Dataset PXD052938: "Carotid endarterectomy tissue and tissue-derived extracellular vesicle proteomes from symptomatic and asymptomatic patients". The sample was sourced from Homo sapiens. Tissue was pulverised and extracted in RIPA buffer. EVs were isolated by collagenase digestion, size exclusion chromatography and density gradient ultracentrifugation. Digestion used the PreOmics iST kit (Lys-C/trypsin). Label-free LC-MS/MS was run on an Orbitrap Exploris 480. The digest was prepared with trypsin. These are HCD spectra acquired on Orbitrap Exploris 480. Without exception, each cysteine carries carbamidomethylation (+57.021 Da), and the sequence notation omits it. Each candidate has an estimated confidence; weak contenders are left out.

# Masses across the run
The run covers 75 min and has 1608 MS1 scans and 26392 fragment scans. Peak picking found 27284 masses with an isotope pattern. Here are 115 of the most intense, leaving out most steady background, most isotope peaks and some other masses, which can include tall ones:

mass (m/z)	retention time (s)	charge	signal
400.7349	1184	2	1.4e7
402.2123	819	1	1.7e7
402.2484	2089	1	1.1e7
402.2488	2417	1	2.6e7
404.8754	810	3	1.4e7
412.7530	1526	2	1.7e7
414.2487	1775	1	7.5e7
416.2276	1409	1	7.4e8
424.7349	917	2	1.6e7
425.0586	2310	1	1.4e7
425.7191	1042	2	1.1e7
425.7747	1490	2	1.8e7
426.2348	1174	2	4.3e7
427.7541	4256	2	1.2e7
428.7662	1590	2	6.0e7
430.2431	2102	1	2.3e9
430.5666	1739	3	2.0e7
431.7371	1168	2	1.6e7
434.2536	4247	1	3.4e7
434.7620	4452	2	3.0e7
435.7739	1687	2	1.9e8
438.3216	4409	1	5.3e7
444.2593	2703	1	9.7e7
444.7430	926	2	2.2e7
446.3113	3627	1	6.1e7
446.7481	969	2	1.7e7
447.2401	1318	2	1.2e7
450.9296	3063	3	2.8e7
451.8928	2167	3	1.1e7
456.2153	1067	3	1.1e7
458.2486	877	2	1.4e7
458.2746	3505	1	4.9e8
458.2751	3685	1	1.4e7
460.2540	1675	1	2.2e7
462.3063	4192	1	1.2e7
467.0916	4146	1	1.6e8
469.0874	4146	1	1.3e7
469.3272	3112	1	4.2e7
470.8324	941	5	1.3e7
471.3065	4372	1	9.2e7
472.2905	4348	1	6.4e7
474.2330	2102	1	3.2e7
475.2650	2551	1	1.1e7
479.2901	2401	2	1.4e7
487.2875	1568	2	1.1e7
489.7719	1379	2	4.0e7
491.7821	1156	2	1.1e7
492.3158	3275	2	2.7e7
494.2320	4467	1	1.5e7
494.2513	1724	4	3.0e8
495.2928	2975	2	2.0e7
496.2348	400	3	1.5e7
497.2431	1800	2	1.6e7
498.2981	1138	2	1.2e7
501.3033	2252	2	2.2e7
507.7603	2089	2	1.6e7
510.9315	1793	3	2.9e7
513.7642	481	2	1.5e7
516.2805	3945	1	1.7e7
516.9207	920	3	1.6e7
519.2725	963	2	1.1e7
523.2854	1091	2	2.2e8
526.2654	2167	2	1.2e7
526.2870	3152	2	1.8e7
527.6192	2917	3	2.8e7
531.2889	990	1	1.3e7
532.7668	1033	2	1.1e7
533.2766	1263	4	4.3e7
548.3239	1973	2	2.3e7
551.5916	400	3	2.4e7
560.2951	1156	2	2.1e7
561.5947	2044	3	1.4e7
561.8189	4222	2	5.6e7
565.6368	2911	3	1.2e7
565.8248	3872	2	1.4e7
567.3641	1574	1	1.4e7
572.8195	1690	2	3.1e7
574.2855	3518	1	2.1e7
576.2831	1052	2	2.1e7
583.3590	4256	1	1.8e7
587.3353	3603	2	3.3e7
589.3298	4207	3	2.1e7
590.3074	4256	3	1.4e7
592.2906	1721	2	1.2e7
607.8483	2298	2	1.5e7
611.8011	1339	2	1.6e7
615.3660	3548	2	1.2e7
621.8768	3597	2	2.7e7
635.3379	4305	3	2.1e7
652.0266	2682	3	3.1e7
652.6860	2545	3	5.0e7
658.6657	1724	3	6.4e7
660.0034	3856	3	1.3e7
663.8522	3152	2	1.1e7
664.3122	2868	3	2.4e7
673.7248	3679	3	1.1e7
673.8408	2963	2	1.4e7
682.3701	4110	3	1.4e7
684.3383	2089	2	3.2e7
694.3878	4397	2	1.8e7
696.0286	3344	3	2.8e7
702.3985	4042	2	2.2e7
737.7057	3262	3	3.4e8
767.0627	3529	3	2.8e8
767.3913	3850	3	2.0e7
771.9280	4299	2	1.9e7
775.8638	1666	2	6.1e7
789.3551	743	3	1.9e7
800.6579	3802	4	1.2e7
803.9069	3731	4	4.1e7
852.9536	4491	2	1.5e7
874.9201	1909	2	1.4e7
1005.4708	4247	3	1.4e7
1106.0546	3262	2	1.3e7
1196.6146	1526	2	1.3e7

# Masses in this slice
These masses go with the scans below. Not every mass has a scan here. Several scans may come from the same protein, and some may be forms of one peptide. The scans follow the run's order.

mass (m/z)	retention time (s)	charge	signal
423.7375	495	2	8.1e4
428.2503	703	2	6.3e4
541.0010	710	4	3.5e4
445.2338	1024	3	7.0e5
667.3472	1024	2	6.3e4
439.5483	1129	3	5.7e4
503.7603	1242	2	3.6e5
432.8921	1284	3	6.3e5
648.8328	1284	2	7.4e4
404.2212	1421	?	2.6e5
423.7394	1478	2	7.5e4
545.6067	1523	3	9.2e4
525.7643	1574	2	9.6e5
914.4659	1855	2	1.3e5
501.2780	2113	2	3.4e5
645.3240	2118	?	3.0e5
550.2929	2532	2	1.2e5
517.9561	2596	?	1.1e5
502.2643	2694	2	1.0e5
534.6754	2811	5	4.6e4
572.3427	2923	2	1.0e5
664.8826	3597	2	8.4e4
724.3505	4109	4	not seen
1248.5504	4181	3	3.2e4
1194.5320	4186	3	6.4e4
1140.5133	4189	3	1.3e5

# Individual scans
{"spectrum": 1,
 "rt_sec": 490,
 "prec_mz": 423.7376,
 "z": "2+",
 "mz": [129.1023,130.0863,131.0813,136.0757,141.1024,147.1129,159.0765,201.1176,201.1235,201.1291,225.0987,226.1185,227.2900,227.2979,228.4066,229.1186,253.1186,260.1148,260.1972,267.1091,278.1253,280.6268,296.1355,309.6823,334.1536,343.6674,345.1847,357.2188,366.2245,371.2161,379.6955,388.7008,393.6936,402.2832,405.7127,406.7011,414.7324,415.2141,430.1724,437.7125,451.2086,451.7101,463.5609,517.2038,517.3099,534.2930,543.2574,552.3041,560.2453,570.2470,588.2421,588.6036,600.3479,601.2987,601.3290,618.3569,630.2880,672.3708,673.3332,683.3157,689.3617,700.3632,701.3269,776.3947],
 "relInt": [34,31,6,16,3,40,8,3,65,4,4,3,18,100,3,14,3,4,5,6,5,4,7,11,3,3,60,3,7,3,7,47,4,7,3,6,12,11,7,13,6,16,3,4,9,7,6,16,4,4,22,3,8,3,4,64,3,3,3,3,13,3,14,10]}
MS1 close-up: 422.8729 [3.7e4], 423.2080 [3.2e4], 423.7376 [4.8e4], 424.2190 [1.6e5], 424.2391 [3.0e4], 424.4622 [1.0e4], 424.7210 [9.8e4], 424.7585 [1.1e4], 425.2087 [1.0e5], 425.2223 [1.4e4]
Sequence: DLTDRVK - confident, 99%
Ions assigned:
| m/z | ion |
|---|---|
| 147.1129 | y1 |
| 402.2832 | y3 |
| 517.3099 | y4 |
| 618.3569 | y5 |
| 309.6823 | y5^2 |
| 366.2245 | y6^2 |
| 229.1186 | b2 |
| 601.2987 | b5 |
| 700.3632 | b6 |
| 129.1023 | y1-H2O |
| 130.0863 | y1-NH3 |
| 600.3479 | y5-H2O |
| 601.3290 | y5-NH3 |
| 357.2188 | y6-H2O^2 |
| 201.1235 | a2 |
| 672.3708 | a6 |
| 414.7324 | prec-H2O^2 |

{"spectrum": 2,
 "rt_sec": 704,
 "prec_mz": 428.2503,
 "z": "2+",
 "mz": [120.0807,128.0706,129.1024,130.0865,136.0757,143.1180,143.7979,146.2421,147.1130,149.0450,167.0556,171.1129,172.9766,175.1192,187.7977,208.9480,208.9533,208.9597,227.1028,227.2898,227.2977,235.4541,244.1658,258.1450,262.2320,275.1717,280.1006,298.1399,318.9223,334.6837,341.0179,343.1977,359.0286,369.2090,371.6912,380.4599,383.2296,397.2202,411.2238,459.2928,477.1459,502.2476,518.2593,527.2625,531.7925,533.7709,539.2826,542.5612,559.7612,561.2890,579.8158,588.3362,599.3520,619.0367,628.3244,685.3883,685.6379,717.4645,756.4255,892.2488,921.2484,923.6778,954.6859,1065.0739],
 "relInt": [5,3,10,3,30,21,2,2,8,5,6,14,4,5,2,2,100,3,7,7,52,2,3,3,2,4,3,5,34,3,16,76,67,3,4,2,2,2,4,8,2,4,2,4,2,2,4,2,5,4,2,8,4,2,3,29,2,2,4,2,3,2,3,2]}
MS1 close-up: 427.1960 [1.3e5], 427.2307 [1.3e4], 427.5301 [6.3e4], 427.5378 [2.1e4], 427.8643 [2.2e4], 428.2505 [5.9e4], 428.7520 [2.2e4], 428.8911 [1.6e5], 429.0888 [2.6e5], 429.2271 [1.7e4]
Sequence: VAPEALQK - confident, 99%
Ions assigned:
| m/z | ion |
|---|---|
| 147.1130 | y1 |
| 275.1717 | y2 |
| 459.2928 | y4 |
| 588.3362 | y5 |
| 685.3883 | y6 |
| 343.1977 | y6^2 |
| 756.4255 | y7 |
| 171.1129 | b2 |
| 129.1024 | y1-H2O |
| 130.0865 | y1-NH3 |
| 258.1450 | y2-NH3 |
| 334.6837 | y6-NH3^2 |
| 143.1180 | a2 |
| 298.1399 | int APE |
| 411.2238 | int PEAL |
| 539.2826 | int PEALQ |

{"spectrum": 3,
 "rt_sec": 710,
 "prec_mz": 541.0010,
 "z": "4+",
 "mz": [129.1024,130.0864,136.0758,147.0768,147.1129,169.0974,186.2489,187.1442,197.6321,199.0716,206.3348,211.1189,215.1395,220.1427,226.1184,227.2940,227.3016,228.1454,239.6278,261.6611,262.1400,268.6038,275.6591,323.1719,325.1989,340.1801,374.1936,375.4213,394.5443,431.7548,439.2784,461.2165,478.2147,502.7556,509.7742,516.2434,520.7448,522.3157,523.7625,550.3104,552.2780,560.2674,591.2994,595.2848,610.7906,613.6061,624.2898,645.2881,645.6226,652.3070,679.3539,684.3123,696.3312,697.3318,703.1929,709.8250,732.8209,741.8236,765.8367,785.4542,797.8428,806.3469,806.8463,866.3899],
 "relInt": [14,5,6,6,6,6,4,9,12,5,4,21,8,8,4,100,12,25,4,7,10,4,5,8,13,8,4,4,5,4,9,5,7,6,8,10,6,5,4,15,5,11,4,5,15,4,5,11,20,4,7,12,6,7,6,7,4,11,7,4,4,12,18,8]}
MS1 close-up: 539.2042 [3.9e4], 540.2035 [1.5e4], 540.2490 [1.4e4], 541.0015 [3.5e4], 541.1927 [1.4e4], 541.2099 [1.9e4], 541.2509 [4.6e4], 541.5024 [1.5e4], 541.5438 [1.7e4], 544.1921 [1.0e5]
Sequence: ARPPQEDM(ox)TDREQLTN(deam)DK - probable, 95%
Ions assigned:
| m/z | ion |
|---|---|
| 147.1129 | y1 |
| 262.1400 | y2 |
| 478.2147 | y4 |
| 591.2994 | y5 |
| 502.7556 | y8^2 |
| 560.2674 | y9^2 |
| 610.7906 | y10^2 |
| 684.3123 | y11^2 |
| 741.8236 | y12^2 |
| 806.3469 | y13^2 |
| 645.2881 | y16^3 |
| 228.1454 | b2 |
| 325.1989 | b3 |
| 550.3104 | b5 |
| 275.6591 | b5^2 |
| 679.3539 | b6 |
| 340.1801 | b6^2 |
| 129.1024 | y1-H2O |
| 130.0864 | y1-NH3 |
| 652.3070 | y11-CH4SO^2 |
| 709.8250 | y12-CH4SO^2 |
| 732.8209 | y12-H2O^2 |
| 211.1189 | b2-NH3 |
| 522.3157 | a5 |
| 323.1719 | int PPQ |
| 645.6226 | y16^3 M+1 |
| 806.8463 | y13^2 M+1 |

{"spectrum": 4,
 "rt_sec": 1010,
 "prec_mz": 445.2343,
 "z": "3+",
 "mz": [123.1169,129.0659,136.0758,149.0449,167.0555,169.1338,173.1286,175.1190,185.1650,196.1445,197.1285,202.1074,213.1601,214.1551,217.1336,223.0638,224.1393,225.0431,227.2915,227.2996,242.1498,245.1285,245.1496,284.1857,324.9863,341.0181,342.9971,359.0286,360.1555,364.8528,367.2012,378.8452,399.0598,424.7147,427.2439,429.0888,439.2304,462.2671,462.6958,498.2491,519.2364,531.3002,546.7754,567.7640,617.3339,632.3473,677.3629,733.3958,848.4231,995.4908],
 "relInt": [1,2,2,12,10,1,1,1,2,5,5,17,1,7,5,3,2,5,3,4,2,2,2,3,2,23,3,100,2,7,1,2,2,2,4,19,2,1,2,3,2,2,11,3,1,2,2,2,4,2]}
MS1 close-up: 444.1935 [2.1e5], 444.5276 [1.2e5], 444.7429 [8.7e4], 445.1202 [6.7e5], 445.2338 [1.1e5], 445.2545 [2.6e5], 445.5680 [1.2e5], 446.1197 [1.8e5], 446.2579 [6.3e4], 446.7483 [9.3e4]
Sequence: QIPFDTTNNRK - probable, 90%
Ions assigned:
| m/z | ion |
|---|---|
| 531.3002 | y4 |
| 632.3473 | y5 |
| 733.3958 | y6 |
| 367.2012 | y6^2 |
| 848.4231 | y7 |
| 424.7147 | y7^2 |
| 995.4908 | y8 |
| 498.2491 | y8^2 |
| 546.7754 | y9^2 |
| 364.8528 | y9^3 |
| 242.1498 | b2 |
| 224.1393 | b2-H2O |
| 214.1551 | a2 |
| 439.2304 | prec-H2O^3 |

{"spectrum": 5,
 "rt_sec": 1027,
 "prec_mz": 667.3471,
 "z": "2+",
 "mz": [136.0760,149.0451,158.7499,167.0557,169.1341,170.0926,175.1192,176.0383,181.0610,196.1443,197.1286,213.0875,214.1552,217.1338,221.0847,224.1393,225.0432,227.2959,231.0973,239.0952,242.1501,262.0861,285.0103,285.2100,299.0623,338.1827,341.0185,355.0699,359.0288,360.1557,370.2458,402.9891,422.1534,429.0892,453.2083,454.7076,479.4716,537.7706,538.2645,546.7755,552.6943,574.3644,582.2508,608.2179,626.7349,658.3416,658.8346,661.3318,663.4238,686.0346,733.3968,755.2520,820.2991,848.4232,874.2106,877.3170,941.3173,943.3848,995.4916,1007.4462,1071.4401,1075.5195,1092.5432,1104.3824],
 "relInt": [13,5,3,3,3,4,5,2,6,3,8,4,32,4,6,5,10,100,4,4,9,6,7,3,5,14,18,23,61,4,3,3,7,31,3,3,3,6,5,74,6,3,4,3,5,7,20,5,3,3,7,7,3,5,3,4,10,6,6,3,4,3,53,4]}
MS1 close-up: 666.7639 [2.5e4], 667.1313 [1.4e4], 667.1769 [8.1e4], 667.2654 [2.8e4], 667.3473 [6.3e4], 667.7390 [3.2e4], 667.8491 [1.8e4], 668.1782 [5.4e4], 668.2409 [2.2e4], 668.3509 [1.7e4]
Same neutral mass as scan 4, in a different charge state and at about the same time. Recurring here: that scan's b2, y6, y7, y8 and y9^2.
Sequence: QIPFDTTNNRK - probable, 90%
Ions assigned:
| m/z | ion |
|---|---|
| 733.3968 | y6 |
| 848.4232 | y7 |
| 995.4916 | y8 |
| 1092.5432 | y9 |
| 546.7755 | y9^2 |
| 242.1501 | b2 |
| 1075.5195 | y9-NH3 |
| 537.7706 | y9-H2O^2 |
| 538.2645 | y9-NH3^2 |
| 224.1393 | b2-H2O |
| 214.1552 | a2 |
| 658.3416 | prec-H2O^2 |
| 658.8346 | prec-NH3^2 |
| 360.1557 | int PFD |
Further peaks fit a co-eluting peptide: NM(ox)QDM(ox)VEDYR/2 at m/z 666.76, with y1 175.1192, b2 262.0861, y2 338.1827, y3 453.2083, y4 582.2508, y7 943.3848, y8 1071.4401

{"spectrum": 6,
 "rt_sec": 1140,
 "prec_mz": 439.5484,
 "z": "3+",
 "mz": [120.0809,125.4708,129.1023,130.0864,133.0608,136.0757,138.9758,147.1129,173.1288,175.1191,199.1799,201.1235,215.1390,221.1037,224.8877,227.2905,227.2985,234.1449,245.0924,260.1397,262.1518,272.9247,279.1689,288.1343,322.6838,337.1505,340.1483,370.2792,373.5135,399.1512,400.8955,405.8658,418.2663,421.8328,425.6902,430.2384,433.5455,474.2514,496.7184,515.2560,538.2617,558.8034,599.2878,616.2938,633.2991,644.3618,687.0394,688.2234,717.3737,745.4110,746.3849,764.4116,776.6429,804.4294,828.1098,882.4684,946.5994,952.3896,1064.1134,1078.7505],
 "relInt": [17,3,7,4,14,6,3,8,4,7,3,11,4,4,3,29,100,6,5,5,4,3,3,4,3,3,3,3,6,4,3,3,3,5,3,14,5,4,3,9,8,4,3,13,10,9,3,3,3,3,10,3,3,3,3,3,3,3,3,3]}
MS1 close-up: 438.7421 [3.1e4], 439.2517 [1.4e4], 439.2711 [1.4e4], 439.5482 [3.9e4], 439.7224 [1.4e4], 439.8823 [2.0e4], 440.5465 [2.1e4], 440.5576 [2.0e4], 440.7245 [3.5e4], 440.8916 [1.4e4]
Sequence: TWM(ox)HTPEALSK - confident, 99%
Ions assigned:
| m/z | ion |
|---|---|
| 147.1129 | y1 |
| 234.1449 | y2 |
| 418.2663 | y4 |
| 644.3618 | y6 |
| 322.6838 | y6^2 |
| 745.4110 | y7 |
| 882.4684 | y8 |
| 515.2560 | y9^2 |
| 405.8658 | y10^3 |
| 288.1343 | b2 |
| 129.1023 | y1-H2O |
| 130.0864 | y1-NH3 |
| 201.1235 | y4-NH3^2 |
| 599.2878 | y10-H2O^2 |
| 952.3896 | b8-H2O |
| 260.1397 | a2 |
| 433.5455 | prec-H2O^3 |

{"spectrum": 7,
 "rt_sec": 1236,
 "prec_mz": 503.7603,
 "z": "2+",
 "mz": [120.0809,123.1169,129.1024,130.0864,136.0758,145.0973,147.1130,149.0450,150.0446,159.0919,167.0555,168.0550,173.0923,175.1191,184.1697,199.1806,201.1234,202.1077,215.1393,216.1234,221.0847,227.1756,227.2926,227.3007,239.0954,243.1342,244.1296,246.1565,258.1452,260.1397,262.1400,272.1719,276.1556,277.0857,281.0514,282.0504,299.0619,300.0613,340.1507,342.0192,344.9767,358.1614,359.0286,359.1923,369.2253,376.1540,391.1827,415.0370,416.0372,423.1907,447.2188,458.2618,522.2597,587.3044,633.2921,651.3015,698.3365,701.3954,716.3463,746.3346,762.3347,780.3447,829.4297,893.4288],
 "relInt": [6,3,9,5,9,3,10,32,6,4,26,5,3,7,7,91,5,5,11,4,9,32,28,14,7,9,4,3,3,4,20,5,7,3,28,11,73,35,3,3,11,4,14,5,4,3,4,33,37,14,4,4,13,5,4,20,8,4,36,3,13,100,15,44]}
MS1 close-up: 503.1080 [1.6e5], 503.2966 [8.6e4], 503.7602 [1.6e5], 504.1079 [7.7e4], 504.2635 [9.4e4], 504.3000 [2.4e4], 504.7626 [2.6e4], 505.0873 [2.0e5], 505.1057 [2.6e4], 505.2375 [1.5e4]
Sequence: ILEEVM(ox)EK - confident, 99%
Ions assigned:
| m/z | ion |
|---|---|
| 147.1130 | y1 |
| 276.1556 | y2 |
| 423.1907 | y3 |
| 522.2597 | y4 |
| 651.3015 | y5 |
| 780.3447 | y6 |
| 893.4288 | y7 |
| 447.2188 | y7^2 |
| 227.1756 | b2 |
| 129.1024 | y1-H2O |
| 130.0864 | y1-NH3 |
| 258.1452 | y2-H2O |
| 359.1923 | y3-CH4SO |
| 458.2618 | y4-CH4SO |
| 587.3044 | y5-CH4SO |
| 633.2921 | y5-H2O |
| 716.3463 | y6-CH4SO |
| 762.3347 | y6-H2O |
| 829.4297 | y7-CH4SO |
| 199.1806 | a2 |
| 340.1507 | int EEV-H2O |
| 358.1614 | int EEV |
| 376.1540 | int EVM(ox) |

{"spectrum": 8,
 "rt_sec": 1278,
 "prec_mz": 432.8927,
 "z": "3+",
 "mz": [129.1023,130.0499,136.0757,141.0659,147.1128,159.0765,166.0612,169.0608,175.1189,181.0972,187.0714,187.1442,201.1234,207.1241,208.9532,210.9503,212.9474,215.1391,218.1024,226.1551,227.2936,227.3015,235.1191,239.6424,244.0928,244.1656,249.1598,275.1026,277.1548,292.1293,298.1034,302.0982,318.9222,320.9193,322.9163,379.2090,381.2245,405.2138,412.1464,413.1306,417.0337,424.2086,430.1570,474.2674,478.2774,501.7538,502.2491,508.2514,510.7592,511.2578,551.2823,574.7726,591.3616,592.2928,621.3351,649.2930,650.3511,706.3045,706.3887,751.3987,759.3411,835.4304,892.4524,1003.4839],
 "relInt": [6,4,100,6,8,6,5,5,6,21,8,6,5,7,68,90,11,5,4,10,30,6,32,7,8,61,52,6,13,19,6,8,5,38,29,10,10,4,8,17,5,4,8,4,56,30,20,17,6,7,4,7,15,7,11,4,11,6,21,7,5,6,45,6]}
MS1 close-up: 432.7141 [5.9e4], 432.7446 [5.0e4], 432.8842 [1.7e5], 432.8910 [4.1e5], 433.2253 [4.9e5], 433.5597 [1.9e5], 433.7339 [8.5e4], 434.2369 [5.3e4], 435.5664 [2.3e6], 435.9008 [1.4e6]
Sequence: IYQGEDLPHPK - confident, 99%
Ions assigned:
| m/z | ion |
|---|---|
| 147.1128 | y1 |
| 244.1656 | y2 |
| 381.2245 | y3 |
| 478.2774 | y4 |
| 239.6424 | y4^2 |
| 591.3616 | y5 |
| 706.3887 | y6 |
| 835.4304 | y7 |
| 892.4524 | y8 |
| 510.7592 | y9^2 |
| 592.2928 | y10^2 |
| 277.1548 | b2 |
| 405.2138 | b3 |
| 706.3045 | b6 |
| 129.1023 | y1-H2O |
| 226.1551 | y2-H2O |
| 1003.4839 | y9-NH3 |
| 501.7538 | y9-H2O^2 |
| 502.2491 | y9-NH3^2 |
| 249.1598 | a2 |
| 159.0765 | int GE-CO |
| 169.0608 | int GE-H2O |
| 187.0714 | int GE |
| 207.1241 | int PH-CO |
| 235.1191 | int PH |
| 292.1293 | int YQ |
| 302.0982 | int GED |
| 430.1570 | int QGED |
| 136.0757 | immonium Y |
| 511.2578 | y9^2 M+1 |

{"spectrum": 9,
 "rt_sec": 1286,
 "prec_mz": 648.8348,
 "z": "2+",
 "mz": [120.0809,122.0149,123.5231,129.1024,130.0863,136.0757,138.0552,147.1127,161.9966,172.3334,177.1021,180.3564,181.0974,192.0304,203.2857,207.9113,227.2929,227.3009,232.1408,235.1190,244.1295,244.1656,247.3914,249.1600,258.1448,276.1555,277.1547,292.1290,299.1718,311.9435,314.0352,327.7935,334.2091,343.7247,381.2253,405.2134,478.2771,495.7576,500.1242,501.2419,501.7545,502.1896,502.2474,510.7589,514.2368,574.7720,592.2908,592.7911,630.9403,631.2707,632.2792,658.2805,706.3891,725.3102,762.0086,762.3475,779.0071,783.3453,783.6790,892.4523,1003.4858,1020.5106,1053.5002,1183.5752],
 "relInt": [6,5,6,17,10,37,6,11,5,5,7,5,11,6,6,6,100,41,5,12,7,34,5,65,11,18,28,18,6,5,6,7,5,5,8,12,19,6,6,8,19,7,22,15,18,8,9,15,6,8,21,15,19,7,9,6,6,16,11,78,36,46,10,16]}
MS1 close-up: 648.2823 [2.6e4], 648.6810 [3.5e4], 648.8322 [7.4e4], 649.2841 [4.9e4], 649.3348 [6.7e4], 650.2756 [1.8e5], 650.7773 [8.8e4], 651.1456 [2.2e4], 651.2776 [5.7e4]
The same neutral mass as scan 8, at another charge and at about the same time. Shared peaks include that scan's y1, y2, y3, y4, y6, y8, y9^2 and y10^2.
Sequence: IYQGEDLPHPK - confident, 99%
Ions assigned:
| m/z | ion |
|---|---|
| 147.1127 | y1 |
| 244.1656 | y2 |
| 381.2253 | y3 |
| 478.2771 | y4 |
| 706.3891 | y6 |
| 892.4523 | y8 |
| 1020.5106 | y9 |
| 510.7589 | y9^2 |
| 1183.5752 | y10 |
| 592.2908 | y10^2 |
| 277.1547 | b2 |
| 405.2134 | b3 |
| 1053.5002 | b9 |
| 129.1024 | y1-H2O |
| 130.0863 | y1-NH3 |
| 1003.4858 | y9-NH3 |
| 501.7545 | y9-H2O^2 |
| 502.2474 | y9-NH3^2 |
| 249.1600 | a2 |
| 235.1190 | int PH |
| 292.1290 | int YQ |
| 136.0757 | immonium Y |

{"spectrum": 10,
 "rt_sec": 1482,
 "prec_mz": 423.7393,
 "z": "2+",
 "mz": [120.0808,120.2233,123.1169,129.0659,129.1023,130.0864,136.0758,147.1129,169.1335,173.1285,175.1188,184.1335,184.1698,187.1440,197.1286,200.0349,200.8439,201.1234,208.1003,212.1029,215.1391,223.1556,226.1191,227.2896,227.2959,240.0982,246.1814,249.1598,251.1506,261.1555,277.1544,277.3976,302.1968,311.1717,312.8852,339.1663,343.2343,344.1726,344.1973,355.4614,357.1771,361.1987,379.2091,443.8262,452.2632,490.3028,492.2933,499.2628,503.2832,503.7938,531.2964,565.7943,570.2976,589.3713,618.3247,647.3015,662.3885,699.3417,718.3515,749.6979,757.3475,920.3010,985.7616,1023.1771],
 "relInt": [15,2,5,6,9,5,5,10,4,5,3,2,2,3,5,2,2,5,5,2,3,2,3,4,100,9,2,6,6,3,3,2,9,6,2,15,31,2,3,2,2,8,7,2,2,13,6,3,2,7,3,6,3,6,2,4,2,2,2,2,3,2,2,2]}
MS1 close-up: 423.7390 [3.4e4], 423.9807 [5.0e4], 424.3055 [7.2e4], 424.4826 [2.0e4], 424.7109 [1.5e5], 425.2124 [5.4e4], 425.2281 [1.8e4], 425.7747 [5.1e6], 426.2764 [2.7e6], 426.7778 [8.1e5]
Sequence: EQVFPVK - confident, 98%
Ions assigned:
| m/z | ion |
|---|---|
| 147.1129 | y1 |
| 246.1814 | y2 |
| 343.2343 | y3 |
| 490.3028 | y4 |
| 589.3713 | y5 |
| 357.1771 | b3 |
| 129.1023 | y1-H2O |
| 130.0864 | y1-NH3 |
| 240.0982 | b2-H2O |
| 339.1663 | b3-H2O |
| 344.1973 | int VFP |
| 120.0808 | immonium F |

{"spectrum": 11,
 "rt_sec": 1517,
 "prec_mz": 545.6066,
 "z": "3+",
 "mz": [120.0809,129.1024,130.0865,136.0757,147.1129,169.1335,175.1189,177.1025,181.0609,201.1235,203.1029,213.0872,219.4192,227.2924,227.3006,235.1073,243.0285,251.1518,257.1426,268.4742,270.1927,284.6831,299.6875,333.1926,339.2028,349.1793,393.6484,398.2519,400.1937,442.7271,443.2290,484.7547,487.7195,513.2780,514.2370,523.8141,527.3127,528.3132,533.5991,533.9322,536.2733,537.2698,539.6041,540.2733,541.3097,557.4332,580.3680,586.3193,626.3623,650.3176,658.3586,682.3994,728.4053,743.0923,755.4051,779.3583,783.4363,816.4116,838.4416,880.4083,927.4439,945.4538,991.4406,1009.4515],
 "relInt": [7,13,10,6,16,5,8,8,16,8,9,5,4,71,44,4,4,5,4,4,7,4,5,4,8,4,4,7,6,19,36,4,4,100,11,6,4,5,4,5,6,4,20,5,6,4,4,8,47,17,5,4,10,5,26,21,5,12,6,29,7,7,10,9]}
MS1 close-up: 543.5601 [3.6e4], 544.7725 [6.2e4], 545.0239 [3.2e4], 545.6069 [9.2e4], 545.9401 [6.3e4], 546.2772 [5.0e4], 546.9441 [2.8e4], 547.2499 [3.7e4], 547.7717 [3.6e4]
Sequence: RIQDLETENM(ox)ELK - confident, 99%
Ions assigned:
| m/z | ion |
|---|---|
| 147.1129 | y1 |
| 536.2733 | y4 |
| 650.3176 | y5 |
| 779.3583 | y6 |
| 880.4083 | y7 |
| 1009.4515 | y8 |
| 270.1927 | b2 |
| 398.2519 | b3 |
| 513.2780 | b4 |
| 257.1426 | b4^2 |
| 626.3623 | b5 |
| 755.4051 | b6 |
| 129.1024 | y1-H2O |
| 130.0865 | y1-NH3 |
| 586.3193 | y5-CH4SO |
| 816.4116 | y7-CH4SO |
| 945.4538 | y8-CH4SO |
| 991.4406 | y8-H2O |
| 838.4416 | b7-H2O |
| 539.6041 | prec-H2O^3 |

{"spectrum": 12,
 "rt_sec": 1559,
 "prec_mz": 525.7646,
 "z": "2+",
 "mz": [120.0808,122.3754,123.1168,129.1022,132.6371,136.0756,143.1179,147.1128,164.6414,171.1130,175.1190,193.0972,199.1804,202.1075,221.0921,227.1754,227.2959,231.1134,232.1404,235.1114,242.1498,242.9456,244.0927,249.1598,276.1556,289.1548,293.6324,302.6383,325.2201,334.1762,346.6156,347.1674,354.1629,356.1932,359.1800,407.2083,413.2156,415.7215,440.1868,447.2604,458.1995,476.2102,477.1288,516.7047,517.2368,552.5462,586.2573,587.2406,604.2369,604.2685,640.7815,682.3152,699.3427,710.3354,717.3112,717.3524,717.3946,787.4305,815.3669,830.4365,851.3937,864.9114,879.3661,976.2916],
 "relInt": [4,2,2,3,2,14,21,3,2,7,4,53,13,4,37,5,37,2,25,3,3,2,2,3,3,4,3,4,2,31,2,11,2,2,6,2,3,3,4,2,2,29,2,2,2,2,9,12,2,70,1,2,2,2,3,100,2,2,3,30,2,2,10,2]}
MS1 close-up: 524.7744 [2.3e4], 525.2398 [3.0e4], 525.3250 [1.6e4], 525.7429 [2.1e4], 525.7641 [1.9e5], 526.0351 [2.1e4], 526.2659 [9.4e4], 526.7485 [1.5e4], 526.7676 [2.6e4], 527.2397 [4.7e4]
Sequence: GYILQEDGR - confident, 99%
Ions assigned:
| m/z | ion |
|---|---|
| 175.1190 | y1 |
| 232.1404 | y2 |
| 347.1674 | y3 |
| 476.2102 | y4 |
| 604.2685 | y5 |
| 302.6383 | y5^2 |
| 717.3524 | y6 |
| 359.1800 | y6^2 |
| 830.4365 | y7 |
| 415.7215 | y7^2 |
| 221.0921 | b2 |
| 334.1762 | b3 |
| 447.2604 | b4 |
| 458.1995 | y4-H2O |
| 586.2573 | y5-H2O |
| 587.2406 | y5-NH3 |
| 293.6324 | y5-H2O^2 |
| 699.3427 | y6-H2O |
| 407.2083 | y7-NH3^2 |
| 193.0972 | a2 |
| 199.1804 | int IL-CO |
| 227.1754 | int IL |
| 242.1498 | int LQ |
| 136.0756 | immonium Y |

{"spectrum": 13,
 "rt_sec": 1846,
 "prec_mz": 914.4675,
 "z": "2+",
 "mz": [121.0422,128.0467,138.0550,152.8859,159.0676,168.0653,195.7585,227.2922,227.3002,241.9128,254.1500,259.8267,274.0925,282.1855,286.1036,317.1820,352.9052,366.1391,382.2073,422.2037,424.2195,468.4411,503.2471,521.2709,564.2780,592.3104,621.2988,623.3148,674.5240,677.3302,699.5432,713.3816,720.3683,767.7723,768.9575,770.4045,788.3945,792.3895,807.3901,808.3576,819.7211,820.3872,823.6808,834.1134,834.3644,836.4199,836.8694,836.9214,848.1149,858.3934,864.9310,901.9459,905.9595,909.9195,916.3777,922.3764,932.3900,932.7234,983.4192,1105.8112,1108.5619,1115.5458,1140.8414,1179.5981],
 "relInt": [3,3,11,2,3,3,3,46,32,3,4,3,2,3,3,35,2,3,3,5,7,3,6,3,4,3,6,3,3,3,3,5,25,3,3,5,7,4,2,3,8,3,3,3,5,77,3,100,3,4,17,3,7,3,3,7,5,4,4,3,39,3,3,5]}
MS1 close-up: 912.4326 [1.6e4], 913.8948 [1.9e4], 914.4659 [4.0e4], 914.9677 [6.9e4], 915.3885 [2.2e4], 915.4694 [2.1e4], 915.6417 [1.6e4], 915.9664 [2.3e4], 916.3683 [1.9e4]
Sequence: no peptide assigned

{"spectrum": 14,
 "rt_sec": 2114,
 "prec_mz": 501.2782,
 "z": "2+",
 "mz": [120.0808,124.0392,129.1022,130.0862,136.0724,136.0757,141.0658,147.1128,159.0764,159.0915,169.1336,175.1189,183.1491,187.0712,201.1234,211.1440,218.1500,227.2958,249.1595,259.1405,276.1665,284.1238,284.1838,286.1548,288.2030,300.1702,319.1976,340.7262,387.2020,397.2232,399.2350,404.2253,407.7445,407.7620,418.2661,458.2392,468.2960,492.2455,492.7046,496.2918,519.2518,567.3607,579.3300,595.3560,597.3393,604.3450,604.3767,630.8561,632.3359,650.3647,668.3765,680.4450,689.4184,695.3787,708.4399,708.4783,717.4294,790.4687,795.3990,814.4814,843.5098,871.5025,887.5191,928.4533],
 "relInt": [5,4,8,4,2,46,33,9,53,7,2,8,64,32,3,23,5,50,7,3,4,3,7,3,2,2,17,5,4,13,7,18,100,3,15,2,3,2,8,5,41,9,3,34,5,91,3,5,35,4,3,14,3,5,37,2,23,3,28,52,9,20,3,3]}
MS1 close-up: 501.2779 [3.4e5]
Sequence: GEPIWVTAK via the M+1 peak - probable, 90%
Ions assigned:
| m/z | ion |
|---|---|
| 147.1128 | y1 |
| 218.1500 | y2 |
| 319.1976 | y3 |
| 418.2661 | y4 |
| 604.3450 | y5 |
| 717.4294 | y6 |
| 814.4814 | y7 |
| 407.7445 | y7^2 |
| 187.0712 | b2 |
| 284.1238 | b3 |
| 129.1022 | y1-H2O |
| 130.0862 | y1-NH3 |
| 201.1234 | y2-NH3 |
| 399.2350 | y7-NH3^2 |
| 159.0764 | a2 |
| 183.1491 | int PI-CO |
| 211.1440 | int PI |
| 286.1548 | int WV |
| 300.1702 | int IW |
| 387.2020 | int WVT |
| 397.2232 | int PIW |
| 458.2392 | int WVTA |
| 496.2918 | int PIWV |
| 597.3393 | int PIWVT |
| 668.3765 | int PIWVTA |
| 159.0915 | immonium W |

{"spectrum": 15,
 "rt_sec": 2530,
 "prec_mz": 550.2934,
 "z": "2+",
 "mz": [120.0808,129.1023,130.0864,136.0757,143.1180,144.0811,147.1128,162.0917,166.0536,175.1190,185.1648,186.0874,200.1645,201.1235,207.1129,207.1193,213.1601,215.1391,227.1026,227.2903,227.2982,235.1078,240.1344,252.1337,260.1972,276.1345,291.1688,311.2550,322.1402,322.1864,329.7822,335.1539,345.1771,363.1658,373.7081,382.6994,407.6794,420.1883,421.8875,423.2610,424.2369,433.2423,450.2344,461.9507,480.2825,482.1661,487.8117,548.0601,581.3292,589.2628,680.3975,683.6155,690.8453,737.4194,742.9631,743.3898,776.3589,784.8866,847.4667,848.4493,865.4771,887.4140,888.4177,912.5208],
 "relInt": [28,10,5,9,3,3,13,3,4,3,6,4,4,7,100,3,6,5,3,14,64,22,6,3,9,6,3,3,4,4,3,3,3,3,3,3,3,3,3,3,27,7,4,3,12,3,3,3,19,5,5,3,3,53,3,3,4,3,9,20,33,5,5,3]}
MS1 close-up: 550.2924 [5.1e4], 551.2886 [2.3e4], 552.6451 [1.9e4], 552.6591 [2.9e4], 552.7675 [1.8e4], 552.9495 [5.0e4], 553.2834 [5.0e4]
Sequence: SFQGVTGYLK - confident, 99%
Ions assigned:
| m/z | ion |
|---|---|
| 147.1128 | y1 |
| 260.1972 | y2 |
| 423.2610 | y3 |
| 480.2825 | y4 |
| 581.3292 | y5 |
| 291.1688 | y5^2 |
| 680.3975 | y6 |
| 737.4194 | y7 |
| 865.4771 | y8 |
| 433.2423 | y8^2 |
| 235.1078 | b2 |
| 363.1658 | b3 |
| 420.1883 | b4 |
| 129.1023 | y1-H2O |
| 130.0864 | y1-NH3 |
| 847.4667 | y8-H2O |
| 848.4493 | y8-NH3 |
| 424.2369 | y8-H2O^2 |
| 207.1129 | a2 |
| 186.0874 | int QG |
| 201.1235 | int VT |
| 276.1345 | int FQ |
| 322.1402 | int TGY |
| 120.0808 | immonium F |
| 136.0757 | immonium Y |

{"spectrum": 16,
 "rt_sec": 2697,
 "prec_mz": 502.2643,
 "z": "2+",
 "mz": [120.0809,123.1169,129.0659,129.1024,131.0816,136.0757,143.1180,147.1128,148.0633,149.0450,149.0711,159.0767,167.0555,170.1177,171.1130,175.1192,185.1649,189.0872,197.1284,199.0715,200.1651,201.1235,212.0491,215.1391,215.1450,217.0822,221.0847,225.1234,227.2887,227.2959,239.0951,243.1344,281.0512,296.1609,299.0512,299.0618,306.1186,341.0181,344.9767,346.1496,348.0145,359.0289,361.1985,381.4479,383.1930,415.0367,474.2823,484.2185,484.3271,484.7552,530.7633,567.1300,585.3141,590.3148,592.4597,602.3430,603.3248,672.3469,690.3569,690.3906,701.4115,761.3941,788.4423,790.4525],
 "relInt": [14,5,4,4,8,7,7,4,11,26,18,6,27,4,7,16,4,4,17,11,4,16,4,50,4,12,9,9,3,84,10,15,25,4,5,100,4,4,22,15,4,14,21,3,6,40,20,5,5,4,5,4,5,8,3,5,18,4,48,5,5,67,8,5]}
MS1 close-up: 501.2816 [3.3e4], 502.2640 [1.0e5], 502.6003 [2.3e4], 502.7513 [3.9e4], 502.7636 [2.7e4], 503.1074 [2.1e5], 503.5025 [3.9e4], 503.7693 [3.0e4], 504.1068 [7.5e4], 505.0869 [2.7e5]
Sequence: ELASELWR - confident, 99%
Ions assigned:
| m/z | ion |
|---|---|
| 175.1192 | y1 |
| 361.1985 | y2 |
| 474.2823 | y3 |
| 603.3248 | y4 |
| 690.3569 | y5 |
| 761.3941 | y6 |
| 243.1344 | b2 |
| 585.3141 | y4-H2O |
| 672.3469 | y5-H2O |
| 225.1234 | b2-H2O |
| 296.1609 | b3-H2O |
| 383.1930 | b4-H2O |
| 215.1391 | a2 |

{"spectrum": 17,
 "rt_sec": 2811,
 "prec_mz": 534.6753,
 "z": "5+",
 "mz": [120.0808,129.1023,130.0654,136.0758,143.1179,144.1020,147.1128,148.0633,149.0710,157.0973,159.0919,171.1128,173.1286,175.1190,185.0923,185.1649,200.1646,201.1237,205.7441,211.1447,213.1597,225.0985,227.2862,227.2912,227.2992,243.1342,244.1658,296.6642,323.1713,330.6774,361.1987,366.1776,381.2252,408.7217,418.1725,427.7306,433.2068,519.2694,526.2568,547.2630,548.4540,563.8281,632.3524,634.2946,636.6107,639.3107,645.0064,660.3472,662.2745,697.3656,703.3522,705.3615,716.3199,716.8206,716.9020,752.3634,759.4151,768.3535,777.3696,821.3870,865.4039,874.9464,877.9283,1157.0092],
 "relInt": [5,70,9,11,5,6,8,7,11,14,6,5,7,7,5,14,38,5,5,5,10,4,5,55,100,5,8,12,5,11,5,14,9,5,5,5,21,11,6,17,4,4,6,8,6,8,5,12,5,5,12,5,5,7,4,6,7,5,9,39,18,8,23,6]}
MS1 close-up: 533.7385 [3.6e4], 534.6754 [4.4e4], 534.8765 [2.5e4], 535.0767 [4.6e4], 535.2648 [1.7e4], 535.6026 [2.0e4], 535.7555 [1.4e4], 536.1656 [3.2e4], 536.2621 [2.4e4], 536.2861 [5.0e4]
Sequence: GVSHPPQIVLPIHNWEPEEEPHK - confident, 99%
Ions assigned:
| m/z | ion |
|---|---|
| 147.1128 | y1 |
| 381.2252 | y3 |
| 639.3107 | y5 |
| 768.3535 | y6 |
| 865.4039 | y7 |
| 433.2068 | y7^2 |
| 716.3199 | y11^2 |
| 821.3870 | y13^2 |
| 877.9283 | y14^2 |
| 157.0973 | b2 |
| 703.3522 | b7 |
| 408.7217 | b8^2 |
| 129.1023 | a2 |
| 323.1713 | int PPQ |
| 777.3696 | int PIHNWE |
| 159.0919 | immonium W |
| 716.8206 | y11^2 M+1 |

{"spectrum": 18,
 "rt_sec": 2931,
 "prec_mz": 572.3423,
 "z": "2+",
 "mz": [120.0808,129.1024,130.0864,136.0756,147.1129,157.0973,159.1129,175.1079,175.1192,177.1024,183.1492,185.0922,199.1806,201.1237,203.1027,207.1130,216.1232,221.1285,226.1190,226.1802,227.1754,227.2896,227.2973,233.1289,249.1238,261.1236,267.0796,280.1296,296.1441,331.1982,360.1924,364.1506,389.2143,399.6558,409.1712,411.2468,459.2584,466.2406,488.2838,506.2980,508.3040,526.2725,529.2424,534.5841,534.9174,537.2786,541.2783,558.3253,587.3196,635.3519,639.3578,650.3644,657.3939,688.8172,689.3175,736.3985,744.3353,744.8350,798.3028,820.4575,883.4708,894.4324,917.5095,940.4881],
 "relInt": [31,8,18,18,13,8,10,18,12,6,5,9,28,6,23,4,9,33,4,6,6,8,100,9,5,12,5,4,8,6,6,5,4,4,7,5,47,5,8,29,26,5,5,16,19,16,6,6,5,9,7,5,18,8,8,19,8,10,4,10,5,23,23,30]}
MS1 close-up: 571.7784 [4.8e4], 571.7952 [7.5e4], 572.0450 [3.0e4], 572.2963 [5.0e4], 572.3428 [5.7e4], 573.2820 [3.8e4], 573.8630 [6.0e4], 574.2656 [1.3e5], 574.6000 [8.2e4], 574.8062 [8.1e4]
Sequence: LIPYVLNPSK - confident, 99%
Ions assigned:
| m/z | ion |
|---|---|
| 147.1129 | y1 |
| 331.1982 | y3 |
| 558.3253 | y5 |
| 657.3939 | y6 |
| 820.4575 | y7 |
| 917.5095 | y8 |
| 459.2584 | y8^2 |
| 227.1754 | b2 |
| 129.1024 | y1-H2O |
| 130.0864 | y1-NH3 |
| 199.1806 | a2 |
| 360.1924 | int PYV |
| 587.3196 | int PYVLN |
| 136.0756 | immonium Y |

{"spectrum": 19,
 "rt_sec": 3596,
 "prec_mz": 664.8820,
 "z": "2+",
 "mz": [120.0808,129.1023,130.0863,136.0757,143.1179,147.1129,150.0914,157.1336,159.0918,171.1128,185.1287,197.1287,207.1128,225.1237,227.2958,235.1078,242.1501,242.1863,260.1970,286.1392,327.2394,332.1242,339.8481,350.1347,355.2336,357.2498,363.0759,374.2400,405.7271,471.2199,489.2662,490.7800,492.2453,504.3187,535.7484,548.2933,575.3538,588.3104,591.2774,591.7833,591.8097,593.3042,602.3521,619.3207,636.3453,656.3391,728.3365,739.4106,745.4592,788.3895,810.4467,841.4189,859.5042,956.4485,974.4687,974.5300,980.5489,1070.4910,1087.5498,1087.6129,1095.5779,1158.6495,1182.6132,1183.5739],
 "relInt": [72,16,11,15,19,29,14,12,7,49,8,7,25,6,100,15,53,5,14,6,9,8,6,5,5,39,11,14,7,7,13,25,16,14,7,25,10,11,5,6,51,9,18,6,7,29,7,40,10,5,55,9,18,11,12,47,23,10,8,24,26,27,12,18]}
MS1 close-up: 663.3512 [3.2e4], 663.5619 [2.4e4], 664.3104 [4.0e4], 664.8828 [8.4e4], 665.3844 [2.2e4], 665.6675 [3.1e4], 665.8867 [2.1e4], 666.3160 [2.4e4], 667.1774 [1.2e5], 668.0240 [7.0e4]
Sequence: VAAIDNGLAFPLK - confident, 99%
Ions assigned:
| m/z | ion |
|---|---|
| 147.1129 | y1 |
| 260.1970 | y2 |
| 357.2498 | y3 |
| 504.3187 | y4 |
| 575.3538 | y5 |
| 745.4592 | y7 |
| 859.5042 | y8 |
| 974.5300 | y9 |
| 1087.6129 | y10 |
| 1158.6495 | y11 |
| 171.1128 | b2 |
| 242.1501 | b3 |
| 355.2336 | b4 |
| 129.1023 | y1-H2O |
| 130.0863 | y1-NH3 |
| 242.1863 | y2-H2O |
| 143.1179 | a2 |
| 327.2394 | a4 |
| 120.0808 | immonium F |

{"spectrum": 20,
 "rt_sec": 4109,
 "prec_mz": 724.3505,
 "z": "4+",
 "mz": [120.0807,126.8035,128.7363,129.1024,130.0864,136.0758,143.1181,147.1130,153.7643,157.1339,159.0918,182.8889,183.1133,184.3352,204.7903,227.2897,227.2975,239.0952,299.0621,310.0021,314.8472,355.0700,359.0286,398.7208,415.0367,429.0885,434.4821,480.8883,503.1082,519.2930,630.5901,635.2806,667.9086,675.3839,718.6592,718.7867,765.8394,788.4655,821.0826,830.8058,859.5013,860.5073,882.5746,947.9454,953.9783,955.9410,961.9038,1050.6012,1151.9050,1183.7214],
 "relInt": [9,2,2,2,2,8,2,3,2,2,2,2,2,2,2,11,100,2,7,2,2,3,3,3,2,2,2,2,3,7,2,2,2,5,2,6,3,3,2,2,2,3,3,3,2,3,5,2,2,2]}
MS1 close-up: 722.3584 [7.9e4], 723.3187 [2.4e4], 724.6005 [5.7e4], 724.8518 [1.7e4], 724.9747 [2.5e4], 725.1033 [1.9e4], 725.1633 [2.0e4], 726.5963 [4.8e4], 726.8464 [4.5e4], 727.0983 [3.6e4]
Sequence: FGSAM(ox)AHLGDLNQDGYNDIAIGVPFAGK - probable, 90%
Ions assigned:
| m/z | ion |
|---|---|
| 147.1130 | y1 |
| 519.2930 | y5 |
| 675.3839 | y7 |
| 788.4655 | y8 |
| 859.5013 | y9 |
| 765.8394 | b15^2 |
| 961.9038 | b18^2 |
| 129.1024 | y1-H2O |
| 130.0864 | y1-NH3 |
| 120.0807 | immonium F |
| 136.0758 | immonium Y |

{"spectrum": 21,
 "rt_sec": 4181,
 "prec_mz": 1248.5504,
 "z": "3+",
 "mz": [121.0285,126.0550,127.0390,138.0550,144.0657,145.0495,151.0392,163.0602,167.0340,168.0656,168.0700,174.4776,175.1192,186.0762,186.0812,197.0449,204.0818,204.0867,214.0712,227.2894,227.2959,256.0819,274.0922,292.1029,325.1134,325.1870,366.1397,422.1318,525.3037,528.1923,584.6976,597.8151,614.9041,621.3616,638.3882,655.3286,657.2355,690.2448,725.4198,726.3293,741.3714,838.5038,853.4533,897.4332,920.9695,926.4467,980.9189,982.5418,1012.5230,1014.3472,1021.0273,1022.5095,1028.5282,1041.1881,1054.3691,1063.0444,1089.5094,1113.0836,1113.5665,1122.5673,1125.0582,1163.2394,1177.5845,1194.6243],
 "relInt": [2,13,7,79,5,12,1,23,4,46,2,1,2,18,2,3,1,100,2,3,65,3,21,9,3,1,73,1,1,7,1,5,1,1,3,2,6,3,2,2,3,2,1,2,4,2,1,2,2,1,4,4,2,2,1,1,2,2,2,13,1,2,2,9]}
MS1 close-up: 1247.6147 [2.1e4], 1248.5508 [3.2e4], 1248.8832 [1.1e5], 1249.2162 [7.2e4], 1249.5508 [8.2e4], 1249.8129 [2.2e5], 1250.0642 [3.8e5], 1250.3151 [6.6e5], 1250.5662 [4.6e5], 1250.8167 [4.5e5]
Sequence: LSPINISLNYSLDESTFK with an N-glycan of about 1703 Da, composition not settled - probable, 90%
Ions assigned:
| m/z | ion |
|---|---|
| 726.3293 | y6 |
| 926.4467 | y8 |
| 1089.5094 | y9 |
| 920.9695 | y16^2 |
| 525.3037 | b5 |
| 638.3882 | b6 |
| 725.4198 | b7 |
| 838.5038 | b8 |
| 621.3616 | b6-NH3 |
| 138.0550 | HexNAc fragment oxonium |
| 144.0657 | HexNAc fragment oxonium |
| 168.0656 | HexNAc-2H2O oxonium |
| 186.0762 | HexNAc-H2O oxonium |
| 204.0867 | HexNAc oxonium |
| 366.1397 | HexHexNAc oxonium |
| 528.1923 | Hex2HexNAc oxonium |
| 1021.0273 | Y0^2 |
| 1122.5673 | Y1^2 |
| 325.1870 | int PIN |

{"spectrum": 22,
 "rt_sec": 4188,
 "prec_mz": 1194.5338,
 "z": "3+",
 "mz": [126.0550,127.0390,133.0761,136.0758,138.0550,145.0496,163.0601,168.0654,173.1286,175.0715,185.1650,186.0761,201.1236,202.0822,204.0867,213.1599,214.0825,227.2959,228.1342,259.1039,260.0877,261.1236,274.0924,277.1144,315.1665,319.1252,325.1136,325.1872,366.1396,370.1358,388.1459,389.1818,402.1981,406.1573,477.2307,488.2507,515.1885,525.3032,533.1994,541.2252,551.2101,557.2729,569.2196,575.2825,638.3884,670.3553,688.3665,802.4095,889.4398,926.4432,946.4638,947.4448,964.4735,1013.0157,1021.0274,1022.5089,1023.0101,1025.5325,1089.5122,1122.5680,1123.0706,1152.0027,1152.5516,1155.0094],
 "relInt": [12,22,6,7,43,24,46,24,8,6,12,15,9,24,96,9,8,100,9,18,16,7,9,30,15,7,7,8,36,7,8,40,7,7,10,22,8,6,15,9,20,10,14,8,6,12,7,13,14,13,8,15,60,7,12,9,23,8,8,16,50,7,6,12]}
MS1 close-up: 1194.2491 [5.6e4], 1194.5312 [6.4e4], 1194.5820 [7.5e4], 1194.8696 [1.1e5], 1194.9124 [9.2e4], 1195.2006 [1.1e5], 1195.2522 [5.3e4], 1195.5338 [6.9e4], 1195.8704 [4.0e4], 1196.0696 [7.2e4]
Sequence: LSPINISLNYSLDESTFK carrying about 1541 Da of N-glycan of unsettled composition - probable, 90%
Ions assigned:
| m/z | ion |
|---|---|
| 926.4432 | y8 |
| 1089.5122 | y9 |
| 201.1236 | b2 |
| 525.3032 | b5 |
| 638.3884 | b6 |
| 173.1286 | a2 |
| 138.0550 | HexNAc fragment oxonium |
| 168.0654 | HexNAc-2H2O oxonium |
| 186.0761 | HexNAc-H2O oxonium |
| 204.0867 | HexNAc oxonium |
| 366.1396 | HexHexNAc oxonium |
| 1021.0274 | Y0^2 |
| 1122.5680 | Y1^2 |
| 315.1665 | int NIS |
| 325.1872 | int PIN |
| 136.0758 | immonium Y |

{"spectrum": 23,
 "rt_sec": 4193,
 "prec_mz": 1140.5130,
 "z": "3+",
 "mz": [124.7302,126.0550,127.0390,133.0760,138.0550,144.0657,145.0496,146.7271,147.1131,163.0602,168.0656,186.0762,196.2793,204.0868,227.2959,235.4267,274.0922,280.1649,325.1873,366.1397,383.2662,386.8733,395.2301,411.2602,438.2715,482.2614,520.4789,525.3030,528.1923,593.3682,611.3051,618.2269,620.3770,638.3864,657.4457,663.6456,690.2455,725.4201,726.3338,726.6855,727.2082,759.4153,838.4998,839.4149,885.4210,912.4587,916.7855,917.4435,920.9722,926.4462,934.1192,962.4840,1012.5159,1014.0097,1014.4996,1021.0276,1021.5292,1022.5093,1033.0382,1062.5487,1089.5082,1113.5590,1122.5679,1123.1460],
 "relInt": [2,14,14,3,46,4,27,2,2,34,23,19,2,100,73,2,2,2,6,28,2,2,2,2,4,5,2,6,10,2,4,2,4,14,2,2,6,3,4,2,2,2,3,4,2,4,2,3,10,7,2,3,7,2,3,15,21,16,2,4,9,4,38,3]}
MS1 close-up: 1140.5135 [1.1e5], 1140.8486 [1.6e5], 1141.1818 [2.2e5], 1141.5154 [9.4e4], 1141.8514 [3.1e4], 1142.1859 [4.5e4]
Sequence: LSPINISLNYSLDESTFK and an N-glycan of composition HexNAc2Hex6 (+1378.476 Da), position not fixed by the fragments - probable, 90%
Ions assigned:
| m/z | ion |
|---|---|
| 147.1131 | y1 |
| 395.2301 | y3 |
| 482.2614 | y4 |
| 611.3051 | y5 |
| 726.3338 | y6 |
| 839.4149 | y7 |
| 926.4462 | y8 |
| 1089.5082 | y9 |
| 920.9722 | y16^2 |
| 411.2602 | b4 |
| 525.3030 | b5 |
| 638.3864 | b6 |
| 725.4201 | b7 |
| 838.4998 | b8 |
| 912.4587 | y16-NH3^2 |
| 280.1649 | b3-H2O |
| 620.3770 | b6-H2O |
| 383.2662 | a4 |
| 138.0550 | HexNAc fragment oxonium |
| 144.0657 | HexNAc fragment oxonium |
| 168.0656 | HexNAc-2H2O oxonium |
| 186.0762 | HexNAc-H2O oxonium |
| 204.0868 | HexNAc oxonium |
| 366.1397 | HexHexNAc oxonium |
| 528.1923 | Hex2HexNAc oxonium |
| 1021.0276 | Y0^2 |
| 1122.5679 | Y1^2 |
| 325.1873 | int PIN |
| 438.2715 | int PINI |
| 1021.5292 | Y0^2 M+1 |

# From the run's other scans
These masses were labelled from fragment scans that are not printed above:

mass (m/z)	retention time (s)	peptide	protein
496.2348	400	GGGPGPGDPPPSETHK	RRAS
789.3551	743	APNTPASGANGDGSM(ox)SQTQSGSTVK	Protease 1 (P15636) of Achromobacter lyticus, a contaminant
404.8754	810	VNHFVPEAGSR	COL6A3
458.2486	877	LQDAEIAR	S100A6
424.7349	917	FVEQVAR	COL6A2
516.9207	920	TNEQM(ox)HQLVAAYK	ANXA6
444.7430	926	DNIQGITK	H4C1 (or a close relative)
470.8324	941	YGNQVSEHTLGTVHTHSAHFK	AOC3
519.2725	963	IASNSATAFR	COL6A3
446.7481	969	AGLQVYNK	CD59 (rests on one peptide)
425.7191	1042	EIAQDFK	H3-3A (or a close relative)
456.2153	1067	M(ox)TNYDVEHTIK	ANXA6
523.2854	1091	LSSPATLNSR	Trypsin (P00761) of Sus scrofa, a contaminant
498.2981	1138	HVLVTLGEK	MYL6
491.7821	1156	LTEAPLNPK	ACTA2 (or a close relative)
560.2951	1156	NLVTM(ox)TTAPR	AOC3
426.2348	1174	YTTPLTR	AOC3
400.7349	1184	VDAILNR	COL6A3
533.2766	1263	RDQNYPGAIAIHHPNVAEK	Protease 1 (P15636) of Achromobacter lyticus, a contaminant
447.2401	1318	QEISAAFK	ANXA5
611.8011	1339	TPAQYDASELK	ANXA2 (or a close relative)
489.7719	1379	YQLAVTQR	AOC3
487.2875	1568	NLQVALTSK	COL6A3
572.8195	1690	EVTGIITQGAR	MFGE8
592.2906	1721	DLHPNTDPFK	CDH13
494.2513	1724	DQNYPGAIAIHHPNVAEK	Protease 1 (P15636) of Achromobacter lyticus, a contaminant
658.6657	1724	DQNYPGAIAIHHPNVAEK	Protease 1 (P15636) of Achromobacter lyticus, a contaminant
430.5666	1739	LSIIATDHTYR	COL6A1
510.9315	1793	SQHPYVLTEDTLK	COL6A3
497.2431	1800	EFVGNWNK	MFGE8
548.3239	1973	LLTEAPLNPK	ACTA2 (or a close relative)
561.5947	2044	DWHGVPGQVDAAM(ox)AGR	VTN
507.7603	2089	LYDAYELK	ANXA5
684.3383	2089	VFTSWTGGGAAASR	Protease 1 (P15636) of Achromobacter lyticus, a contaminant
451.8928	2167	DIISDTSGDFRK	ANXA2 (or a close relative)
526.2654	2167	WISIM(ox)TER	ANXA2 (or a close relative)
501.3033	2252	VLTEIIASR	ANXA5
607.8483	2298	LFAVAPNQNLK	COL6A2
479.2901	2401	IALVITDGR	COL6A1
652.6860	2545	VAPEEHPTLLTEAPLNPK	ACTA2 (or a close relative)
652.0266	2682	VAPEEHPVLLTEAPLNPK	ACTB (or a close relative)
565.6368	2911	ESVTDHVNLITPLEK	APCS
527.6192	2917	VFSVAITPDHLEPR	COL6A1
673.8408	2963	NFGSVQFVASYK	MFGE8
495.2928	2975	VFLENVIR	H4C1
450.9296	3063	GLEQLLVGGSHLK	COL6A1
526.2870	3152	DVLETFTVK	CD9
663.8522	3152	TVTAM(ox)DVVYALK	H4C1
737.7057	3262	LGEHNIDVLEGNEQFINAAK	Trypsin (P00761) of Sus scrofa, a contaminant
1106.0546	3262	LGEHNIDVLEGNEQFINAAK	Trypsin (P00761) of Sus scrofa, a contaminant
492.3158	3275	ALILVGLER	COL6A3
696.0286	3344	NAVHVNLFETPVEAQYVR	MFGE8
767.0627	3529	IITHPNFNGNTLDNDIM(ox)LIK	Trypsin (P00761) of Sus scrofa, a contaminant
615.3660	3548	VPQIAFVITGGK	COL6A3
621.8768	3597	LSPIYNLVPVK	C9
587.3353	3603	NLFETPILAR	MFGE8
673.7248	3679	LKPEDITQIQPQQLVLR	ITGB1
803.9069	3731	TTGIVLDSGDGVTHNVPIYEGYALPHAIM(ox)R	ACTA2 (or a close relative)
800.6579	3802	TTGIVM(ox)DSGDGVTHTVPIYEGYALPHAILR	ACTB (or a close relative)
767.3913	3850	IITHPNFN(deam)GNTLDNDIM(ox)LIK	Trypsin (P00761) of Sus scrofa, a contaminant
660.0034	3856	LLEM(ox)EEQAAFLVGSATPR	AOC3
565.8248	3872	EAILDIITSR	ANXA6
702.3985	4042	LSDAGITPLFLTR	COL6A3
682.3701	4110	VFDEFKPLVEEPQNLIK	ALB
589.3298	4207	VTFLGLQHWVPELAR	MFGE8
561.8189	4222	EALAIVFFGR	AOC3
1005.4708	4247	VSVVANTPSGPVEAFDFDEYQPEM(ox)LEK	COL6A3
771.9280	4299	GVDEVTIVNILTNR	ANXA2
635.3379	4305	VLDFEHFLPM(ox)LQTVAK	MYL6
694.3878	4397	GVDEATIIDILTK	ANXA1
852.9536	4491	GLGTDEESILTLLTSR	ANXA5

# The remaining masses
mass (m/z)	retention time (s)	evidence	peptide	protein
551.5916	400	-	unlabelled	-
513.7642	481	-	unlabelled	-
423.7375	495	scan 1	DLTDRVK	AQP1
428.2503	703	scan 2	VAPEALQK	ILK
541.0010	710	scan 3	ARPPQEDM(ox)TDREQLTN(deam)DK	ITGA8
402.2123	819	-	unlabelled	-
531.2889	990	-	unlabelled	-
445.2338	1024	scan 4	QIPFDTTNNRK	ITGA8
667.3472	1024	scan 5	QIPFDTTNNRK	ITGA8
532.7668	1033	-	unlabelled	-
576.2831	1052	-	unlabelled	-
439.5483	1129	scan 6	TWM(ox)HTPEALSK	GULP1
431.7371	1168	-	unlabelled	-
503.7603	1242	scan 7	ILEEVM(ox)EK	LNPK
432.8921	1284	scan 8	IYQGEDLPHPK	ATL3
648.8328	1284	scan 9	IYQGEDLPHPK	ATL3
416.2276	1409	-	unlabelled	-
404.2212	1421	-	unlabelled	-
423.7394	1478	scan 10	EQVFPVK	ANTXR2
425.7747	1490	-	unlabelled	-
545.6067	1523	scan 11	RIQDLETENM(ox)ELK	GULP1
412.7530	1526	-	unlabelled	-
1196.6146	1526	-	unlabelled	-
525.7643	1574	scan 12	GYILQEDGR	FBN1
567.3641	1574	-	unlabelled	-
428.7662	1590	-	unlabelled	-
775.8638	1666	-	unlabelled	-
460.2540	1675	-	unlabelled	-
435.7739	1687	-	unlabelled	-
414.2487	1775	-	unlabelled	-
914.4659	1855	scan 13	unlabelled	-
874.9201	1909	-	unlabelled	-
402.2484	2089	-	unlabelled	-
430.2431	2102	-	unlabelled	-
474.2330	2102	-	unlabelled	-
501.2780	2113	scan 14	GEPIWVTAK via the M+1 peak	-
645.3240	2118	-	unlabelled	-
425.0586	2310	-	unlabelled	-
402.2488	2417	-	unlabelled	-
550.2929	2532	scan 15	SFQGVTGYLK	NPR1
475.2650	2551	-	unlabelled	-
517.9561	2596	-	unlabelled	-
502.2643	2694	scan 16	ELASELWR	NPR1
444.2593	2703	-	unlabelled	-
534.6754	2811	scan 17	GVSHPPQIVLPIHNWEPEEEPHK	ITGA8
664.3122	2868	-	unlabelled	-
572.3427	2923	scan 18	LIPYVLNPSK	ATL3
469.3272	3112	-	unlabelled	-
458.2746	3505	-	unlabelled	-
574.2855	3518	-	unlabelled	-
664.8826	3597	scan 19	VAAIDNGLAFPLK	PI4K2A
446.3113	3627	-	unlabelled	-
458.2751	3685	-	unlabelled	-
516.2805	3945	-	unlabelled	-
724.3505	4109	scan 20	FGSAM(ox)AHLGDLNQDGYNDIAIGVPFAGK	ITGA8
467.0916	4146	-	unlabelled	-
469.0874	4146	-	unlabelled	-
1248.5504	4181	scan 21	LSPINISLNYSLDESTFK with an N-glycan of about 1703 Da, composition not settled	ITGA8
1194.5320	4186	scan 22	LSPINISLNYSLDESTFK with an N-glycan of about 1541 Da, composition not settled	ITGA8
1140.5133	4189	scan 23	LSPINISLNYSLDESTFK with an N-glycan of composition HexNAc2Hex6 (+1378.476 Da); the site is not settled	ITGA8
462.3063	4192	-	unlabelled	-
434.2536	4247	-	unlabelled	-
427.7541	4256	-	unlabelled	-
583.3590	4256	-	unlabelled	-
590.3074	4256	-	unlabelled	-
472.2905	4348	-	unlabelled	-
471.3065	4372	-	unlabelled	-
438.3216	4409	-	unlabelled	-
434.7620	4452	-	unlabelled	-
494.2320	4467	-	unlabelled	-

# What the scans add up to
- Scans 3, 4, 5, 17, 20, 21, 22 and 23: 5 peptides of Integrin alpha-8 (ITGA8, P53708). These scans cover residues 108-118, 386-413, 597-614, 791-813 and 1042-1059 of its 1063 residues.
- Scans 6 and 11: 2 peptides of PTB domain-containing engulfment adapter protein 1 (GULP1, Q9UBP9). These scans cover residues 12-22 and 172-184 of its 304 residues.
- Scans 8, 9 and 18: 2 peptides of Atlastin-3 (ATL3, Q6DD88). These scans cover residues 296-305 and 331-341 of its 541 residues.
- Scans 15 and 16: 2 peptides of Atrial natriuretic peptide receptor 1 (NPR1, P16066). These scans cover residues 388-397 and 502-509 of its 1061 residues.